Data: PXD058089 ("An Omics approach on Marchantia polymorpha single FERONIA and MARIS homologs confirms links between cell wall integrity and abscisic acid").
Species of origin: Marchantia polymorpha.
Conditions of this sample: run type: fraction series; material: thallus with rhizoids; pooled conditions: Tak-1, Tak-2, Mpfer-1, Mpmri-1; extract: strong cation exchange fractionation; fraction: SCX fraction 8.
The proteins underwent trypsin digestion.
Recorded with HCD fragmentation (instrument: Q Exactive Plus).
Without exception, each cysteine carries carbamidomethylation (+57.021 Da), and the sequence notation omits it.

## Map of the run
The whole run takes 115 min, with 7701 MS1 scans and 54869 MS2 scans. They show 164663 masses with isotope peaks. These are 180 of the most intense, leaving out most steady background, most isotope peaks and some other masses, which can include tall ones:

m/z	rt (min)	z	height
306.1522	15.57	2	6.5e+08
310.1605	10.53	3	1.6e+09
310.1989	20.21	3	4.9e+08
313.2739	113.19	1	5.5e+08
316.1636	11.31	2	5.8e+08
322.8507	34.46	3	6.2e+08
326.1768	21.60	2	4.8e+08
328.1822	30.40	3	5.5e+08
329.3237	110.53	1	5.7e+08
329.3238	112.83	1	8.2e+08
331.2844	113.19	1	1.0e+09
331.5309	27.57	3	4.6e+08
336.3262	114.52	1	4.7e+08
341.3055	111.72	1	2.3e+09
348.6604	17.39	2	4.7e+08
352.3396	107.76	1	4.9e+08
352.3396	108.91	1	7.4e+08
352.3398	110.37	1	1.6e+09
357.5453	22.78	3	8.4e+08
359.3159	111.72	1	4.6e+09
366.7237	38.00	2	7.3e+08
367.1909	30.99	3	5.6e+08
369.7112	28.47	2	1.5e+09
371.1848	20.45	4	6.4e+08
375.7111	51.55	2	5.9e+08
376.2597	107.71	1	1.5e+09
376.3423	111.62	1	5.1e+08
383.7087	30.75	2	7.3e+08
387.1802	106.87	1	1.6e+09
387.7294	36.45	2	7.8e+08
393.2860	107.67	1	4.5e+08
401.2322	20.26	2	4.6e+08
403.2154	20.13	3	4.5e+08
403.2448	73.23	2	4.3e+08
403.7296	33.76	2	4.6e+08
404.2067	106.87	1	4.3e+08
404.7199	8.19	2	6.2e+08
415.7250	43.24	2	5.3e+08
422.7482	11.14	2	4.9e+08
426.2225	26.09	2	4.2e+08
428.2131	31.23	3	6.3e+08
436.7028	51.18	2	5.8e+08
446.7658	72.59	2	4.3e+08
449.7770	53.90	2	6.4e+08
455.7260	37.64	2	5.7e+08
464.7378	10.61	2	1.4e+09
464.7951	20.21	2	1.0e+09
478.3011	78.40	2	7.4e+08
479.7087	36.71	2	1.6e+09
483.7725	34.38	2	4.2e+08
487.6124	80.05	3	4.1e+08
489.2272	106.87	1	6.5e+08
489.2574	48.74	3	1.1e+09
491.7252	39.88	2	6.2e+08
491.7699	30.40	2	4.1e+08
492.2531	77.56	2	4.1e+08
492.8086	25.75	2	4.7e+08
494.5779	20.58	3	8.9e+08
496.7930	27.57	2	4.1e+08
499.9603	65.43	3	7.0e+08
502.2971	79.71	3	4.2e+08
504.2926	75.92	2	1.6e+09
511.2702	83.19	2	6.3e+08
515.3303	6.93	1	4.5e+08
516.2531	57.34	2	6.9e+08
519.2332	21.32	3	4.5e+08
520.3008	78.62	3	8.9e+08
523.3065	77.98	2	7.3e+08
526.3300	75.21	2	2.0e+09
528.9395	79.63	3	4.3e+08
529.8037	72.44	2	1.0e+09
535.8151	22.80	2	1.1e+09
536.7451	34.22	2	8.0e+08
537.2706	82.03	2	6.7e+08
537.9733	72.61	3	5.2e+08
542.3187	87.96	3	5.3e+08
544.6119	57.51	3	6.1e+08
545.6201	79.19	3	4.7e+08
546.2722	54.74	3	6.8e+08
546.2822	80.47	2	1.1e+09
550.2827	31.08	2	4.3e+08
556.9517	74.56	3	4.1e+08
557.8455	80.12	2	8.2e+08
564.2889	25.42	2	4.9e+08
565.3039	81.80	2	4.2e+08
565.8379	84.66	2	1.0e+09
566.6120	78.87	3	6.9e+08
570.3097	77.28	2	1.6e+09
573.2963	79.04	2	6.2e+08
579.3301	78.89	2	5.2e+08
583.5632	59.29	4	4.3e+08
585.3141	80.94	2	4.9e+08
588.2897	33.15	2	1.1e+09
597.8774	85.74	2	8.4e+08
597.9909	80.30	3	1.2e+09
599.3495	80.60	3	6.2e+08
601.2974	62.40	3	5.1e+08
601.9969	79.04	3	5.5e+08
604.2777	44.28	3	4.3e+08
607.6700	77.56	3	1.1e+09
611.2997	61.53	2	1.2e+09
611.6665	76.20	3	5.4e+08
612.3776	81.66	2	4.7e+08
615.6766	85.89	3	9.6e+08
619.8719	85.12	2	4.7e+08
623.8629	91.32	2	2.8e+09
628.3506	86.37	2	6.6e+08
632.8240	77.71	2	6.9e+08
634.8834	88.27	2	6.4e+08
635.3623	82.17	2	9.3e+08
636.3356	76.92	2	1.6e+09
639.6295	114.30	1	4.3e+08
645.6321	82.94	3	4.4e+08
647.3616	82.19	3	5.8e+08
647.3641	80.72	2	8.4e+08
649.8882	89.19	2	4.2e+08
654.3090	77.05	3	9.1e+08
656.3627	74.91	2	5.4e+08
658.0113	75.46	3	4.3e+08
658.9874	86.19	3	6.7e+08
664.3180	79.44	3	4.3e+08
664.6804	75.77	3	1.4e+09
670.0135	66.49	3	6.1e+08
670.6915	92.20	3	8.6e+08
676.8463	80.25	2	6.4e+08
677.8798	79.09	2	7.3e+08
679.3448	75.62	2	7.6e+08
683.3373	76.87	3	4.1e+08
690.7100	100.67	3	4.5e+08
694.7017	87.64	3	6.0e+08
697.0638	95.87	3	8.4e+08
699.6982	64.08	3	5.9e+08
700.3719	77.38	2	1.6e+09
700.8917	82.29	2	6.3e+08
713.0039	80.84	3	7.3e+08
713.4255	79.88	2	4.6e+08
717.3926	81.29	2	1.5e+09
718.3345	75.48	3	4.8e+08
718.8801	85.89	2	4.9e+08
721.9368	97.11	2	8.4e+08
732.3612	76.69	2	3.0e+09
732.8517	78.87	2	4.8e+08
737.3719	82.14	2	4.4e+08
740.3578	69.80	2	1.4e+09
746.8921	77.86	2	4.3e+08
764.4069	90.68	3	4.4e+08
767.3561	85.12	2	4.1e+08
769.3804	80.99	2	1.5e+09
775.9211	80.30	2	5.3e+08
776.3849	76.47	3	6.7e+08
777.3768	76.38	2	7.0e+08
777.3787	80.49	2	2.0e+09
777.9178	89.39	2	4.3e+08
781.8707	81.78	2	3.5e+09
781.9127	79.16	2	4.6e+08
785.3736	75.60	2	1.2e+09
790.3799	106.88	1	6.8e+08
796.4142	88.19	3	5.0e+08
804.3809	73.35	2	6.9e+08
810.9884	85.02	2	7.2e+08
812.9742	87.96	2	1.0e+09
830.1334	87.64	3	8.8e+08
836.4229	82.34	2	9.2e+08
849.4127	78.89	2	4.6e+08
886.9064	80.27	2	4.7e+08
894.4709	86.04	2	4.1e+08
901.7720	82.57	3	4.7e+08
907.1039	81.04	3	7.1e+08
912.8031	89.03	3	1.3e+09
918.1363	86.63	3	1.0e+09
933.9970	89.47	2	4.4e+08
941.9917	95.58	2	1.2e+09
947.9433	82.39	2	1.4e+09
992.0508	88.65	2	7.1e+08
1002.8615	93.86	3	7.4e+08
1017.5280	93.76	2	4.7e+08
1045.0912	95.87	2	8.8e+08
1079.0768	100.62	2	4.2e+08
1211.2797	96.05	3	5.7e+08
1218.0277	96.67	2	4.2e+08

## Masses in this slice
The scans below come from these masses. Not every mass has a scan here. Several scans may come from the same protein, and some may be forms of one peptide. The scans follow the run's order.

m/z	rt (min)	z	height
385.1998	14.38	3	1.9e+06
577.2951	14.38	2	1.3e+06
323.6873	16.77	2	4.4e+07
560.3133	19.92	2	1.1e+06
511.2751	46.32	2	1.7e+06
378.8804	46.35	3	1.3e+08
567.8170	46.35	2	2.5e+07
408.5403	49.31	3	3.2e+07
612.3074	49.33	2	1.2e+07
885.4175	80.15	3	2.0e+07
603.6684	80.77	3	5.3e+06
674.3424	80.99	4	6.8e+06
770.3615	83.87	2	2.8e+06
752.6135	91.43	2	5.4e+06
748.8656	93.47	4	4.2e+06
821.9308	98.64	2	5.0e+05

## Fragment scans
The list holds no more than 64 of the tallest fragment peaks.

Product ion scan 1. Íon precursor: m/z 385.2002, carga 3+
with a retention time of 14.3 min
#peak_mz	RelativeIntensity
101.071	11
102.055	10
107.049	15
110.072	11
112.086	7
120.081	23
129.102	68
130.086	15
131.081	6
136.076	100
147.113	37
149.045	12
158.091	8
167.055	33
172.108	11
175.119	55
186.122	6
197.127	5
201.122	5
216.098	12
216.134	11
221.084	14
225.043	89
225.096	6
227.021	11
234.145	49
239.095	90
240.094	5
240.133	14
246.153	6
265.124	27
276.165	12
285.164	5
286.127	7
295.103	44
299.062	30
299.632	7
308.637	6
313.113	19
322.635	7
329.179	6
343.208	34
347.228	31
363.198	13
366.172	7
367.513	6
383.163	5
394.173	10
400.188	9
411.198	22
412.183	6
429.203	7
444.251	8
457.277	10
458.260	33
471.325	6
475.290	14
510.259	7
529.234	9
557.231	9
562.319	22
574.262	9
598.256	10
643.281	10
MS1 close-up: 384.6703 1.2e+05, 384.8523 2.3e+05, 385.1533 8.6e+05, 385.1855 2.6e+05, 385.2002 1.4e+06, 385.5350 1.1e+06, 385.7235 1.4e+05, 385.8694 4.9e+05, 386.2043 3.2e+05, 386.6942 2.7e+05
Assignments: immonium Q 101.071, a1 102.055, y1-H2O 129.102, y1-NH3 130.086, immonium Y 136.076, y1 147.113, y2-H2O 216.134, y2 234.145, b2-H2O 240.133, int SQL 329.179, y3 347.228, y6 2+ 363.198, b4-H2O 411.198, b4-NH3 412.183, y4-H2O 457.277, y4-NH3 458.260, y4 475.290, y5 562.319, b5-H2O 574.262
Top candidate: EKGNYSQLSK
Match probability: 99%
Alternatives: n/a
From: LIM zinc-binding domain-containing protein (AXG93_1520s1470, A0A176VHV1)

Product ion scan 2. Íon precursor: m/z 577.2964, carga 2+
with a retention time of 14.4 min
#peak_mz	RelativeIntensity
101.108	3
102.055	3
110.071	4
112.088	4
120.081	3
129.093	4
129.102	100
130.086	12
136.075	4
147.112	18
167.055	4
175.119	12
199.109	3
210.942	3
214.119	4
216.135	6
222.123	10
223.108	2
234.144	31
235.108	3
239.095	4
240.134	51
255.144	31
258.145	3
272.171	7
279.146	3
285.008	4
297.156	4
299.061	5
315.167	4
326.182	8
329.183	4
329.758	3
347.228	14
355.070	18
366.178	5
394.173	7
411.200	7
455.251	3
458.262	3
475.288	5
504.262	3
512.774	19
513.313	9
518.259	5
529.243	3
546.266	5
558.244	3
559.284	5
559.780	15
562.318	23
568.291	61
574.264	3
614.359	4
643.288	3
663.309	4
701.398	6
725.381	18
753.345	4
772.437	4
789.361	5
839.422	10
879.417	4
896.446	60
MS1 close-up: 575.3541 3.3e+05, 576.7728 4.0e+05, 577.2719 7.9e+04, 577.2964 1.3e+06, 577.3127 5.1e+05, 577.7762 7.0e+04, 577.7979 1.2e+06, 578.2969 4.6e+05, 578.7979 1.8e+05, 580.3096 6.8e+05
The same neutral mass as scan 1, in a different charge state and at about the same time. Recurring here: scan 1's y1, y2, y3, y4 and y5.
Assignments: immonium K 101.108, a1 102.055, y1-H2O 129.102, y1-NH3 130.086, immonium Y 136.075, y1 147.112, y2-H2O 216.135, y2 234.144, b2-H2O 240.134, b2 258.145, b3-H2O 297.156, b3 315.167, int SQL 329.183, y3 347.228, b4-H2O 411.200, y4-NH3 458.262, y4 475.288, y9-NH3 2+ 504.262, y9 2+ 512.774, y5 562.318, parent-H2O 2+ 568.291, b5-H2O 574.264, y6 725.381, y7 839.422, y8-NH3 879.417, y8 896.446
Top candidate: EKGNYSQLSK
Match probability: 99%
Alternatives: n/a
From: LIM zinc-binding domain-containing protein (AXG93_1520s1470, A0A176VHV1)

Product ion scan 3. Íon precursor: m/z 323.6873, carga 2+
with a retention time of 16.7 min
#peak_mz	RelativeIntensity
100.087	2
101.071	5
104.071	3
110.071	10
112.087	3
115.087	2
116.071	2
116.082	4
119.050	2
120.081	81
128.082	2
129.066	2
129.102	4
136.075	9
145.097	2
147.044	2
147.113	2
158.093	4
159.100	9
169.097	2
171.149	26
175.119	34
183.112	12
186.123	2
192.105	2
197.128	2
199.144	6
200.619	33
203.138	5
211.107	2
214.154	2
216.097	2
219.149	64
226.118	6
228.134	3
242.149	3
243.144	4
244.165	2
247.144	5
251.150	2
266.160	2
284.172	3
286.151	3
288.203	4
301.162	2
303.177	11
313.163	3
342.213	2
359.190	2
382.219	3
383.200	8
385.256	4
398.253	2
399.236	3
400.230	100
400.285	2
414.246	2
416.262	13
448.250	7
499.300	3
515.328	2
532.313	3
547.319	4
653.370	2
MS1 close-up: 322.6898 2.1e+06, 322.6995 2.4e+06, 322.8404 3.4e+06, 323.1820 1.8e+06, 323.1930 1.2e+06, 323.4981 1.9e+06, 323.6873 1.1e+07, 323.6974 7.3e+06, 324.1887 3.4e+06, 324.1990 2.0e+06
Assignments: -
Top candidate: not identified

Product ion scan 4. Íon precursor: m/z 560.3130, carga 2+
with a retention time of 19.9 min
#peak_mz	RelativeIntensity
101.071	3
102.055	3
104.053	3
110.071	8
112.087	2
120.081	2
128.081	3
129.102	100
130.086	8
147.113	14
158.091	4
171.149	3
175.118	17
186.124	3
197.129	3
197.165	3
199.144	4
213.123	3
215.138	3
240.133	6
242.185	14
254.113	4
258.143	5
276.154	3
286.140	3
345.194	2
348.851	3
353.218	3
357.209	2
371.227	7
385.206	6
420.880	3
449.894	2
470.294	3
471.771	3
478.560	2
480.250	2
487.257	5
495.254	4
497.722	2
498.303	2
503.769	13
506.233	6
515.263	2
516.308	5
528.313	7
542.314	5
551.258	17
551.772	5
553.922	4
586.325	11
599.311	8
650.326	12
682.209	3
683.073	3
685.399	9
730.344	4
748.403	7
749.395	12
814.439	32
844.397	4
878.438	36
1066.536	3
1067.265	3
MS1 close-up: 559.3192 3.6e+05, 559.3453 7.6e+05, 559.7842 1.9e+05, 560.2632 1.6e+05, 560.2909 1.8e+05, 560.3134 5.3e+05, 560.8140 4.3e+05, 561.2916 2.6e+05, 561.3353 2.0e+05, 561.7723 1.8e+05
Assignments: immonium Q 101.071, immonium E 102.055, immonium M 104.053, immonium R-NH3 112.087, y1-NH3 158.091, y1 175.118, b2 242.185, b3-H2O 353.218, int KEV 357.209, b3 371.227, b4 470.294, y8-CH4SO 2+ 471.771, y4-CH4SO 487.257, y8-NH3 2+ 495.254, y8 2+ 503.769, parent-CH4SO 2+ 528.313, y4 551.258, y5-CH4SO 586.325, y5 650.326, y6-CH4SO 685.399, y6 749.395, y7-CH4SO 814.439, y7 878.438
Top candidate: LKEVVTQM[+15.9949]R
Match probability: 99%
Alternatives: n/a
From: t-SNARE coiled-coil homology domain-containing protein (AXG93_3137s1130, A0A176W4U5)

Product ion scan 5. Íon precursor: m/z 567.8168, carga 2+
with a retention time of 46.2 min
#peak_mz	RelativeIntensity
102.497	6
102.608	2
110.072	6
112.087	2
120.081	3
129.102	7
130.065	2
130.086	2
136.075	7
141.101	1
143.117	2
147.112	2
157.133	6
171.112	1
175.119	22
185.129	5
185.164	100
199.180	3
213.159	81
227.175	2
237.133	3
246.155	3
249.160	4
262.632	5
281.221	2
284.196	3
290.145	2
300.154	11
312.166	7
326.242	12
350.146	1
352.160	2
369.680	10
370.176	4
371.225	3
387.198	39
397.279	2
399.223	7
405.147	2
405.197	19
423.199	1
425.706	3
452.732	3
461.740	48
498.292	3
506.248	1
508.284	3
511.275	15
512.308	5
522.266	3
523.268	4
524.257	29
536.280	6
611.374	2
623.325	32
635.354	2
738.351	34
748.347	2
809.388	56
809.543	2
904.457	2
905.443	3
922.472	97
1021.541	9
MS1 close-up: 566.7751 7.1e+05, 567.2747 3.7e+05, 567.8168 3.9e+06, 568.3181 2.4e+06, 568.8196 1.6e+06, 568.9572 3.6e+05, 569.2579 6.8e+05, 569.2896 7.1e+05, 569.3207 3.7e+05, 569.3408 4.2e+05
Assignments: immonium H 110.072, immonium R-NH3 112.087, int LA-CO 157.133, y1 175.119, int LA 185.129, a2 185.164, b2 213.159, int VH 237.133, int VLA 284.196, y2 290.145, int LAD 300.154, y5 2+ 312.166, b3 326.242, int HPD 350.146, int DVH 352.160, y6 2+ 369.680, y3 387.198, b4 397.279, int VLAD 399.223, y7 2+ 405.197, int ADVH 423.199, y8-H2O 2+ 452.732, y8 2+ 461.740, y4-H2O 506.248, y9 2+ 511.275, b5 512.308, y4 524.257, b6 611.374, y5 623.325, y6 738.351, y7 809.388, y8-H2O 904.457, y8-NH3 905.443, y8 922.472, y9 1021.541
Top candidate: IVLADVHPDR
Match probability: 99%
Alternatives: n/a
From: Enoyl reductase (ER) domain-containing protein (AXG93_2528s2020, A0A176WPT1)

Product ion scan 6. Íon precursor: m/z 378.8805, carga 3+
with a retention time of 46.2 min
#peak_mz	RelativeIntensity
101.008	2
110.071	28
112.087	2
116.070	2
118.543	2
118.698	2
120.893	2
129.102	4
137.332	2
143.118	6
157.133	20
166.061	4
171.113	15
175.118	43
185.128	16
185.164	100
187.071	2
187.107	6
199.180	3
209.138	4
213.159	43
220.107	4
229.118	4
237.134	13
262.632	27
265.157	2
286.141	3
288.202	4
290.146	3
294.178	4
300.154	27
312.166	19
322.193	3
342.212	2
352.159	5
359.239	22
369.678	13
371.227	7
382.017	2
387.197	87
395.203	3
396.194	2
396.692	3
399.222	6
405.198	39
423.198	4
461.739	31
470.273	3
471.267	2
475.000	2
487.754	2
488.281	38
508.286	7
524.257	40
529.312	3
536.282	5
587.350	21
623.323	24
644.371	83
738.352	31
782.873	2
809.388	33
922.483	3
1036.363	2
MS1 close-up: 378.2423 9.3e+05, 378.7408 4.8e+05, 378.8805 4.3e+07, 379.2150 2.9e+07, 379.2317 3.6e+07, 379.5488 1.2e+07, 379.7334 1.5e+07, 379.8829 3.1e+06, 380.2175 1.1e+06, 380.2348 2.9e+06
Same neutral mass as scan 5, at another charge and at about the same time. Shared peaks include that scan's y4, y5, y5 2+, y6, y6 2+, y7, y7 2+ and y8 2+.
Assignments: immonium H 110.071, immonium R-NH3 112.087, int LA-CO 157.133, y1 175.118, int LA 185.128, a2 185.164, int AD 187.071, int VH-CO 209.138, b2 213.159, int VH 237.134, y4 2+ 262.632, int ADV 286.141, y2 290.146, int LAD 300.154, y5 2+ 312.166, int DVH 352.159, y6 2+ 369.678, y3 387.197, y7-H2O 2+ 396.194, y7 2+ 405.198, int ADVH 423.198, y8 2+ 461.739, y4 524.257, y5 623.323, y6 738.352, y7 809.388
Top candidate: IVLADVHPDR
Match probability: 99%
Alternatives: n/a
From: Enoyl reductase (ER) domain-containing protein (AXG93_2528s2020, A0A176WPT1)
Apparently also in the isolation window: LGVEALR (2+), giving b2 171.113, y2 288.202, y3 359.239, b4 399.222, y4 488.281, y5 587.350, y6 644.371

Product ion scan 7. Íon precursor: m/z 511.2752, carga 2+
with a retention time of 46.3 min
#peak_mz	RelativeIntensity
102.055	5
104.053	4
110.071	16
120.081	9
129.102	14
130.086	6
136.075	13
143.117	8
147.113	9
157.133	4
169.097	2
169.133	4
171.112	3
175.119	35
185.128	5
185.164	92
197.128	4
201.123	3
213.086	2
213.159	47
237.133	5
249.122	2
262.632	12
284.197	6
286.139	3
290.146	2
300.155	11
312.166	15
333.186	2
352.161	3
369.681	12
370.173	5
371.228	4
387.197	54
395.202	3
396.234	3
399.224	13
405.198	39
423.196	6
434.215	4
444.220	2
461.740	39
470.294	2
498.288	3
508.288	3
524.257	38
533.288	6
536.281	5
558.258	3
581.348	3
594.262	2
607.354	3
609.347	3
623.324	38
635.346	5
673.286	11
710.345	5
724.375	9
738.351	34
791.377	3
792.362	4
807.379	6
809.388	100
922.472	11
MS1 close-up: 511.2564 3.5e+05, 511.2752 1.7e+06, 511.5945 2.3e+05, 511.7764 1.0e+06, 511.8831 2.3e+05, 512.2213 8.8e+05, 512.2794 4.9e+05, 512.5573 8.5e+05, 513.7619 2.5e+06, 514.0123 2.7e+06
Compared with scan 5, the neutral mass is about 113.08 Da lighter. The two peak together, so the shorter may have broken off the longer in the ion source. Recurring here: that scan's y5, y5 2+, y6, y6 2+, y7, y7 2+, y8 and y8 2+. Shifted by that mass: scan 5's b3 to 213.159 (b2 here), b4 to 284.197 (b3 here), b5 to 399.224 (b4 here), b6 to 498.288 (b5 here).
Assignments: immonium H 110.071, int LA-CO 157.133, y1 175.119, int LA 185.128, a2 185.164, int PD 213.086, b2 213.159, int VH 237.133, y4 2+ 262.632, b3 284.197, int ADV 286.139, y2 290.146, int LAD 300.155, y5 2+ 312.166, int DVH 352.161, y6 2+ 369.681, y3-NH3 370.173, a4 371.228, y3 387.197, b4 399.224, y7 2+ 405.198, int ADVH 423.196, y8 2+ 461.740, a5 470.294, b5 498.288, y4 524.257, a6 607.354, y5 623.324, b6 635.346, y6 738.351, y7-H2O 791.377, y7-NH3 792.362, y7 809.388, y8 922.472
Top candidate: VLADVHPDR
Match probability: 99%
Alternatives: n/a
From: Enoyl reductase (ER) domain-containing protein (AXG93_2528s2020, A0A176WPT1)

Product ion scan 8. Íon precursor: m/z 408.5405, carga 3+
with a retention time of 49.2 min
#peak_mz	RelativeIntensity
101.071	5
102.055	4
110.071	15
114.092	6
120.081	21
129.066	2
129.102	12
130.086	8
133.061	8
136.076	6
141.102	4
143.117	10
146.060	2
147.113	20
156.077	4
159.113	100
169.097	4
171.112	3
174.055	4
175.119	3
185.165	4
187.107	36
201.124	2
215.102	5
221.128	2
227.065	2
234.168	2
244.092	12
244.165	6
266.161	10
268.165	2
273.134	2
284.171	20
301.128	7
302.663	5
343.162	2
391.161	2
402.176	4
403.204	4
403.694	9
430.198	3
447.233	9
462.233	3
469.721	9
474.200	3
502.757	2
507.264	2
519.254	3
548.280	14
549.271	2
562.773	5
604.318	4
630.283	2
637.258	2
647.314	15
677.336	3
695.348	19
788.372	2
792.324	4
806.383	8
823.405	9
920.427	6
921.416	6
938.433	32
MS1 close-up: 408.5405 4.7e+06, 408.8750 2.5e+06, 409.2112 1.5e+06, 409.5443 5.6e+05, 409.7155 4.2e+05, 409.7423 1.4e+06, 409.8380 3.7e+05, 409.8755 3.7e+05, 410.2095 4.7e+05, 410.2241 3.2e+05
Assignments: immonium Q 101.071, immonium H 110.071, immonium F 120.081, y1-H2O 129.102, y1-NH3 130.086, immonium Y 136.076, y1 147.113, a2 159.113, b2-H2O 169.097, b2 187.107, int VD 215.102, int DQ 244.092, y2-H2O 266.161, b3-H2O 268.165, int YH-CO 273.134, y2 284.171, int YH 301.128, int VDQ 343.162, int DQF 391.161, int TYH 402.176, y6-H2O 2+ 403.204, y6-NH3 2+ 403.694, y3 447.233, y7 2+ 469.721, y8 2+ 519.254, y4 548.280, y9 2+ 562.773, y5-H2O 677.336, y5 695.348, y6-NH3 806.383, y6 823.405, y7-H2O 920.427, y7 938.433
Top candidate: VSVDQFTYHK
Match probability: 99%
Alternatives: n/a
From: LIM zinc-binding domain-containing protein (AXG93_1520s1470, A0A176VHV1)

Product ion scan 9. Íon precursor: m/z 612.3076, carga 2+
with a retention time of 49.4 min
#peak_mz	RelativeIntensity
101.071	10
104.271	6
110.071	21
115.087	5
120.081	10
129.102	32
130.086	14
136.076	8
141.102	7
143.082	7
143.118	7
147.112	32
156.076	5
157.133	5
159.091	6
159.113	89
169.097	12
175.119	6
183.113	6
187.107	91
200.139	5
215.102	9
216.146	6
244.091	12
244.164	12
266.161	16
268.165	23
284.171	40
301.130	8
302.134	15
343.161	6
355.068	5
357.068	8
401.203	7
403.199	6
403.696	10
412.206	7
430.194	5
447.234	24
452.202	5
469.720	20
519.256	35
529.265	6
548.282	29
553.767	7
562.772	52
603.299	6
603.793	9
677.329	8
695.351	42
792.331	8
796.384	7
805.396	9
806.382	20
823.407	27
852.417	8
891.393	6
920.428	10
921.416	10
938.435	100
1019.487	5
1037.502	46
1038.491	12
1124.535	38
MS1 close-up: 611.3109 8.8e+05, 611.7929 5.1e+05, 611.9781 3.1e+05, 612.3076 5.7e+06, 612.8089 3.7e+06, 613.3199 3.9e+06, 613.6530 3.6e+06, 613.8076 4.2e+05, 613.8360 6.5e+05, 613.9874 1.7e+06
The same neutral mass as scan 8, at another charge and at about the same time. The peaks in common include that scan's y3, y4, y5, y6, y7, y7 2+, y8 2+ and y9 2+.
Assignments: immonium Q 101.071, immonium H 110.071, immonium F 120.081, y1-H2O 129.102, y1-NH3 130.086, immonium Y 136.076, y1 147.112, a2 159.113, b2-H2O 169.097, b2 187.107, int VD 215.102, int DQ 244.091, y2-H2O 266.161, b3-H2O 268.165, y2 284.171, int YH 301.130, int SVD 302.134, int VDQ 343.161, b4 401.203, y6-H2O 2+ 403.199, y6-NH3 2+ 403.696, y6 2+ 412.206, int SVDQ 430.194, y3 447.234, y7 2+ 469.720, y8 2+ 519.256, b5 529.265, y4 548.282, y9-H2O 2+ 553.767, y9 2+ 562.772, parent-H2O 2+ 603.299, parent-NH3 2+ 603.793, y5 695.351, y6-H2O 805.396, y6-NH3 806.382, y6 823.407, y7-H2O 920.428, y7-NH3 921.416, y7 938.435, y8-H2O 1019.487, y8 1037.502, y9 1124.535
Top candidate: VSVDQFTYHK
Match probability: 99%
Alternatives: n/a
From: LIM zinc-binding domain-containing protein (AXG93_1520s1470, A0A176VHV1)

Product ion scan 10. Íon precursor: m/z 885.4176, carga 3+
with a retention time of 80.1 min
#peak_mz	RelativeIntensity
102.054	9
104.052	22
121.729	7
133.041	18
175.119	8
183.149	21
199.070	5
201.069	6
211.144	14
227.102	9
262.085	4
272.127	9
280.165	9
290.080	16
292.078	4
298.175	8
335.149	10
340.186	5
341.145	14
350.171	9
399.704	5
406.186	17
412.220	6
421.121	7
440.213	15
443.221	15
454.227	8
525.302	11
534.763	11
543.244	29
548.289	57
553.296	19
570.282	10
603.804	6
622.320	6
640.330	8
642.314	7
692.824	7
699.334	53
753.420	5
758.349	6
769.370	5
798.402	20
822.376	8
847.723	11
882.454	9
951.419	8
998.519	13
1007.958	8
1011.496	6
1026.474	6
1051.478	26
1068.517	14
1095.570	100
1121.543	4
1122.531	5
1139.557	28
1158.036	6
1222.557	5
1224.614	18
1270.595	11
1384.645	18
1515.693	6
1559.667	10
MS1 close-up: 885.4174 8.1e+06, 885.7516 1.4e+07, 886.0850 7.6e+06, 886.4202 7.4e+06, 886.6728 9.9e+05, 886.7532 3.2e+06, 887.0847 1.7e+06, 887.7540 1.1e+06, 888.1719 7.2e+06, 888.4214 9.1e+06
Assignments: immonium E 102.054, immonium M 104.052, immonium C(cam) 133.041, y1 175.119, a2 183.149, b2 211.144, int PE 227.102, int CE-CO 262.085, y4 2+ 272.127, int PLS-H2O 280.165, int CE 290.080, int MC 292.078, int PLS 298.175, y2 335.149, b3 340.186, int PEN 341.145, y6 2+ 350.171, y7 2+ 399.704, y3 406.186, int MCE 421.121, int PENV 440.213, y8 2+ 443.221, b4 454.227, a5 525.302, y4 543.244, y10 2+ 548.289, b5 553.296, y11-H2O 2+ 603.804, b6-H2O 622.320, b6 640.330, y5 642.314, y12 2+ 692.824, y6 699.334, b7 753.420, y13 2+ 758.349, y7 798.402, y15 2+ 822.376, y23 3+ 847.723, b8 882.454, y17 2+ 951.419, y9 998.519, y18 2+ 1007.958, b9 1011.496, y19 2+ 1051.478, b10 1068.517, y10 1095.570, b11-H2O 1121.543, b11-NH3 1122.531, b11 1139.557, y21 2+ 1158.036, y22 2+ 1222.557, y11 1224.614, b12 1270.595, y12 1384.645, y13 1515.693, b14 1559.667
Top candidate: LPENVSLEEGAMCEPLSVGVHACR
Match probability: 70%
Alternatives: PLENVSLEEGAMCEPLSVGVHACR (25%)
These differ by one swap of neighbours.
From: Enoyl reductase (ER) domain-containing protein (AXG93_2528s2020, A0A176WPT1), if the peptide is right

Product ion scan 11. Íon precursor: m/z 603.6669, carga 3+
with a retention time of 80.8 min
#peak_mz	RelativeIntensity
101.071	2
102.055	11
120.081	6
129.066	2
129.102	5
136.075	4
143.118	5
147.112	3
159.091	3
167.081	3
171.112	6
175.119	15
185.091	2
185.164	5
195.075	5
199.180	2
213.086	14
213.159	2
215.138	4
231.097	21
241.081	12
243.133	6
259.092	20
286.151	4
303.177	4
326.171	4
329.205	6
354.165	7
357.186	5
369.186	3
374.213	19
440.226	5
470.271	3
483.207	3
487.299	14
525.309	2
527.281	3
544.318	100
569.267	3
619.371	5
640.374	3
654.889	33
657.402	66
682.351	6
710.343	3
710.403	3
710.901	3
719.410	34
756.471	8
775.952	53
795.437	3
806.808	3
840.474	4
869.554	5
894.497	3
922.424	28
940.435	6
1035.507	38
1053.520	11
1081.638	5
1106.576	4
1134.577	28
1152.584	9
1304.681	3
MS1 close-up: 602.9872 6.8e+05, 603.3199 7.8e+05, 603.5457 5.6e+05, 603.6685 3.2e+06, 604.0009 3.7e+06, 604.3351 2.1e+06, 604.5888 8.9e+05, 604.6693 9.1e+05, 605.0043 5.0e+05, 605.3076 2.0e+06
Assignments: immonium Q 101.071, a1 102.055, int LG-CO 143.118, int LG 171.112, y1 175.119, int PD-CO 185.091, int LV-CO 185.164, int PD 213.086, int LV 213.159, int EL-CO 215.138, a2 231.097, b2-H2O 241.081, int EL 243.133, b2 259.092, y2-NH3 286.151, y2 303.177, int PDL 326.171, y6 2+ 329.205, b3-H2O 354.165, y3-NH3 357.186, int RPD 369.186, y3 374.213, int ARPD 440.226, y4-NH3 470.271, b4-H2O 483.207, y4 487.299, y5 544.318, y11 2+ 619.371, y6-NH3 640.374, y12 2+ 654.889, y6 657.402, b6-H2O 710.343, y13-H2O 2+ 710.403, y13-NH3 2+ 710.901, y13 2+ 719.410, y7 756.471, y14 2+ 775.952, y15 2+ 840.474, y8 869.554, b8-H2O 922.424, b8 940.435, b9-H2O 1035.507, b9 1053.520, y10 1081.638, b10-H2O 1134.577, b10 1152.584, b12-H2O 1304.681
Top candidate: EELEARPDLVLGLAQR
Match probability: 99%
Alternatives: n/a
From: t-SNARE coiled-coil homology domain-containing protein (AXG93_3137s1130, A0A176W4U5)

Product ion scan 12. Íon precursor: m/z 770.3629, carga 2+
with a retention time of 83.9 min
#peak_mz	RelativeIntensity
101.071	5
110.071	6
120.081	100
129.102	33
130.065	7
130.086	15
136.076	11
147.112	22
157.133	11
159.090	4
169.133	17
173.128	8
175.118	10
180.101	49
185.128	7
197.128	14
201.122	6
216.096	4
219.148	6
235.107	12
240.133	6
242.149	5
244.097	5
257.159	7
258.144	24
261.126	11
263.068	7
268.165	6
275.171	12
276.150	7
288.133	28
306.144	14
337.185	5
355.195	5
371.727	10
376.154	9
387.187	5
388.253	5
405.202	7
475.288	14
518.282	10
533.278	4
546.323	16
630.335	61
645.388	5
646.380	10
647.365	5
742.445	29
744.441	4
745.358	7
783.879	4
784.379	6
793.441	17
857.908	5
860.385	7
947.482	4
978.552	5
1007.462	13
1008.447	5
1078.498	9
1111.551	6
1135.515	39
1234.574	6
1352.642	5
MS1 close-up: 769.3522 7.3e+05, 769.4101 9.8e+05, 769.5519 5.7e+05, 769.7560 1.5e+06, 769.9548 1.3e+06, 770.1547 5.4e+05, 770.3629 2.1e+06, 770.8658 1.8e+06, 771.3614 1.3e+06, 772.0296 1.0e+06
Assignments: immonium F 120.081, y1 175.118, b3-H2O 288.133, b3 306.144, b6 533.278, y6 630.335, y7 745.358, y8 860.385, b10 1007.462, y10 1078.498, y11 1135.515, y12 1234.574
Top candidate: ASFVGAFDDPGPFGR
Match probability: 99%
Alternatives: n/a
From: Uncharacterized protein (AXG93_4605s1070, A0A176WP24)

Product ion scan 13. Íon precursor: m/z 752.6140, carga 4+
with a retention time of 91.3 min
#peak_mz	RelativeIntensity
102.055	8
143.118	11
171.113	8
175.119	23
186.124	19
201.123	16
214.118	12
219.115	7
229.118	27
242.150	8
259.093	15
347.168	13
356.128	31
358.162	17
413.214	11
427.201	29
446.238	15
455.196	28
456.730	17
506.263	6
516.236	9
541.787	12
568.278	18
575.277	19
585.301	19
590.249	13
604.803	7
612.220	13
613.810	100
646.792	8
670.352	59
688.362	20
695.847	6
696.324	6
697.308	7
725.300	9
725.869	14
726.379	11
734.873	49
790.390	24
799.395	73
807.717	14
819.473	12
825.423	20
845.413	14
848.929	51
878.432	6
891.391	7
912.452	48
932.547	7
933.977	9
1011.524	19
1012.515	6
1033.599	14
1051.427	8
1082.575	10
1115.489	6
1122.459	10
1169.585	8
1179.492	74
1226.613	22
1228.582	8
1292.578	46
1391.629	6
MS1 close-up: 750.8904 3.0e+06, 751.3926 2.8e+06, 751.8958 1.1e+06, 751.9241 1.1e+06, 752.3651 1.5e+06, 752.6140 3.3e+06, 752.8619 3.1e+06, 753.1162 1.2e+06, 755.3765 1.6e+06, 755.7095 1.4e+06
Assignments: a1 102.055, int IG-CO 143.118, int IG 171.113, y1 175.119, int VE-CO 201.123, int VE 229.118, int AGI 242.150, int EE 259.093, y3 347.168, b3-H2O 356.128, int VEE 358.162, y7 2+ 413.214, y4 446.238, b4-H2O 455.196, y8 2+ 456.730, y9 2+ 506.263, y10 2+ 541.787, b5-H2O 568.278, y5 575.277, y11 2+ 585.301, b11-H2O 2+ 590.249, y12-H2O 2+ 604.803, y12 2+ 613.810, b12-H2O 2+ 646.792, y13 2+ 670.352, y6 688.362, b13-H2O 2+ 696.324, y14-H2O 2+ 725.869, y14 2+ 734.873, y15-H2O 2+ 790.390, y15 2+ 799.395, y23 3+ 807.717, y7 825.423, y24 3+ 845.413, y16 2+ 848.929, y25 3+ 878.432, y8 912.452, y18 2+ 933.977, y9 1011.524, b9-H2O 1051.427, b10-H2O 1122.459, y11 1169.585, b11-H2O 1179.492, y12 1226.613, b12-H2O 1292.578, b13-H2O 1391.629
Top candidate: EPM[+15.9949]VIGHECAGIVEELGSAVSHLEVGDR picked at isotope +1
Match probability: 95%
Alternatives: n/a
From: Enoyl reductase (ER) domain-containing protein (AXG93_2528s2020, A0A176WPT1)

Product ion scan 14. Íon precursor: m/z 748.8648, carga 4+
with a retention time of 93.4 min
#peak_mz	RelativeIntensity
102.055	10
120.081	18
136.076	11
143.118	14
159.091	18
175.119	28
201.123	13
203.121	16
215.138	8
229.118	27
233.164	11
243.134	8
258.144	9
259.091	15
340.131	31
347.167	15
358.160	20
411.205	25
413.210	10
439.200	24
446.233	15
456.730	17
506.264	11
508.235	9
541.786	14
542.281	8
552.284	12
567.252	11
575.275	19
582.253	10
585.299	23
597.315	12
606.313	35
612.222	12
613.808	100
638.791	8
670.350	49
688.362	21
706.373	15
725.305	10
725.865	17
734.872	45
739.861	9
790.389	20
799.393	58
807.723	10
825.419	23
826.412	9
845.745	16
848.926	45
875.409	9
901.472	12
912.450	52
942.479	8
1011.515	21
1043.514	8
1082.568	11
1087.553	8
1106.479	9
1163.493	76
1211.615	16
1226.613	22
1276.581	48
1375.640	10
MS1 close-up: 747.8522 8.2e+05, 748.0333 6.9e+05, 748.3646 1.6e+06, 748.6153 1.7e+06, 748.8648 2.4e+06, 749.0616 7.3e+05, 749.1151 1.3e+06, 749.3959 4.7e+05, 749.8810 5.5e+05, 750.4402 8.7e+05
Assignments: a1 102.055, y1 175.119, int VE-CO 201.123, int EL-CO 215.138, int VE 229.118, int EL 243.134, int LGS 258.144, int EE 259.091, b3-H2O 340.131, y3 347.167, int VEE 358.160, y7 2+ 413.210, b4-H2O 439.200, y4 446.233, y8 2+ 456.730, y9 2+ 506.264, y10 2+ 541.786, b5-H2O 552.284, y5 575.275, b11-H2O 2+ 582.253, y11 2+ 585.299, y12 2+ 613.808, b12-H2O 2+ 638.791, y13 2+ 670.350, y6 688.362, y14-H2O 2+ 725.865, y14 2+ 734.872, y15-H2O 2+ 790.389, y15 2+ 799.393, y23 3+ 807.723, y7 825.419, y16 2+ 848.926, b8-H2O 875.409, y8 912.450, y9 1011.515, y10 1082.568, b10-H2O 1106.479, b11-H2O 1163.493, y12 1226.613, b12-H2O 1276.581, b13-H2O 1375.640
Top candidate: EPMVIGHECAGIVEELGSAVSHLEVGDR picked at isotope +2
Match probability: 99%
Alternatives: n/a
From: Enoyl reductase (ER) domain-containing protein (AXG93_2528s2020, A0A176WPT1)

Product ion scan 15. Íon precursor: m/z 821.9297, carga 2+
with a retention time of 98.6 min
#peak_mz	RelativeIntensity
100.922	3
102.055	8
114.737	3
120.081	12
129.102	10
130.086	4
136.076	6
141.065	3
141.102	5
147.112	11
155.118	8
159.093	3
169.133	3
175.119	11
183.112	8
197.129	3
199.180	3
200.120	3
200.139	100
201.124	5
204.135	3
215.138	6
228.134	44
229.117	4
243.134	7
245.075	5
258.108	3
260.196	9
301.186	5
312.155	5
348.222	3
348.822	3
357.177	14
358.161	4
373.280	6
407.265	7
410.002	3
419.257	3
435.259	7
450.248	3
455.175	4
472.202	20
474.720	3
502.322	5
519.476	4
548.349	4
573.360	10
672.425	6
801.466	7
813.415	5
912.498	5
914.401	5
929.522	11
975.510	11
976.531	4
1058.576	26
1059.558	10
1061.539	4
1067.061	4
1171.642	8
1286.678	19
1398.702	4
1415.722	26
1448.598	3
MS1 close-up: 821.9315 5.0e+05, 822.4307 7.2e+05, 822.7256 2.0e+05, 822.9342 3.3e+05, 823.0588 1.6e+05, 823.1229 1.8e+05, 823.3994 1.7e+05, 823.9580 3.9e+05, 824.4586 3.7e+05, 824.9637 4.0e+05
Assignments: immonium E 102.055, y1-H2O 129.102, y1-NH3 130.086, y1 147.112, a2 200.139, int DI-CO 201.124, int IE-CO 215.138, b2 228.134, int DI 229.117, int IE 243.134, int ED 245.075, int EQ 258.108, y2 260.196, b3 357.177, int IED 358.161, y3 373.280, b4-NH3 455.175, b4 472.202, y4 502.322, y5 573.360, y6 672.425, y7 801.466, parent-NH3 2+ 813.415, y8-NH3 912.498, y8 929.522, y9 1058.576, y10 1171.642, y11 1286.678, y12-NH3 1398.702, y12 1415.722
Top candidate: NIEDIEQEVAEILK
Match probability: 99%
Alternatives: n/a
From: Enoyl reductase (ER) domain-containing protein (AXG93_2528s2020, A0A176WPT1)

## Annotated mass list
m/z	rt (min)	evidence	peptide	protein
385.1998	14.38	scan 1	EKGNYSQLSK	LIM zinc-binding domain-containing protein (A0A176VHV1)
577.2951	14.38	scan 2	EKGNYSQLSK	LIM zinc-binding domain-containing protein (A0A176VHV1)
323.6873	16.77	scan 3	unknown	-
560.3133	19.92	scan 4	LKEVVTQM[+15.9949]R	t-SNARE coiled-coil homology domain-containing protein (A0A176W4U5)
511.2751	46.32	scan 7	VLADVHPDR	Enoyl reductase (ER) domain-containing protein (A0A176WPT1)
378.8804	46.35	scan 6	IVLADVHPDR	Enoyl reductase (ER) domain-containing protein (A0A176WPT1)
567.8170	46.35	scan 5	IVLADVHPDR	Enoyl reductase (ER) domain-containing protein (A0A176WPT1)
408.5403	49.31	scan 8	VSVDQFTYHK	LIM zinc-binding domain-containing protein (A0A176VHV1)
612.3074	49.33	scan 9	VSVDQFTYHK	LIM zinc-binding domain-containing protein (A0A176VHV1)
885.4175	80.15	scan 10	LPENVSLEEGAMCEPLSVGVHACR (uncertain)	Enoyl reductase (ER) domain-containing protein (A0A176WPT1), if the peptide is right
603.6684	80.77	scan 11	EELEARPDLVLGLAQR	t-SNARE coiled-coil homology domain-containing protein (A0A176W4U5)
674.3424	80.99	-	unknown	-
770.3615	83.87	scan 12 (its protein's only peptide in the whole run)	ASFVGAFDDPGPFGR	Uncharacterized protein (A0A176WP24) (rests on one peptide)
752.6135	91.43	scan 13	EPM[+15.9949]VIGHECAGIVEELGSAVSHLEVGDR picked at isotope +1	Enoyl reductase (ER) domain-containing protein (A0A176WPT1)
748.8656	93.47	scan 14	EPMVIGHECAGIVEELGSAVSHLEVGDR picked at isotope +2	Enoyl reductase (ER) domain-containing protein (A0A176WPT1)
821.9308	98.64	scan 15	NIEDIEQEVAEILK	Enoyl reductase (ER) domain-containing protein (A0A176WPT1)

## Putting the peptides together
- Scans 1, 2, 8 and 9: 2 peptides of LIM zinc-binding domain-containing protein (AXG93_1520s1470, A0A176VHV1). These scans cover residues 128-137 and 173-182 of its 195 residues.
- Scans 4 and 11: 2 peptides of t-SNARE coiled-coil homology domain-containing protein (AXG93_3137s1130, A0A176W4U5). These scans cover residues 102-117 and 233-241 of its 407 residues.
- Scans 5, 6, 7, 13, 14 and 15: 4 peptides of Enoyl reductase (ER) domain-containing protein (AXG93_2528s2020, A0A176WPT1). These scans cover residues 77-104, 213-222 and 240-253 of its 368 residues. Scan 10 may belong here too.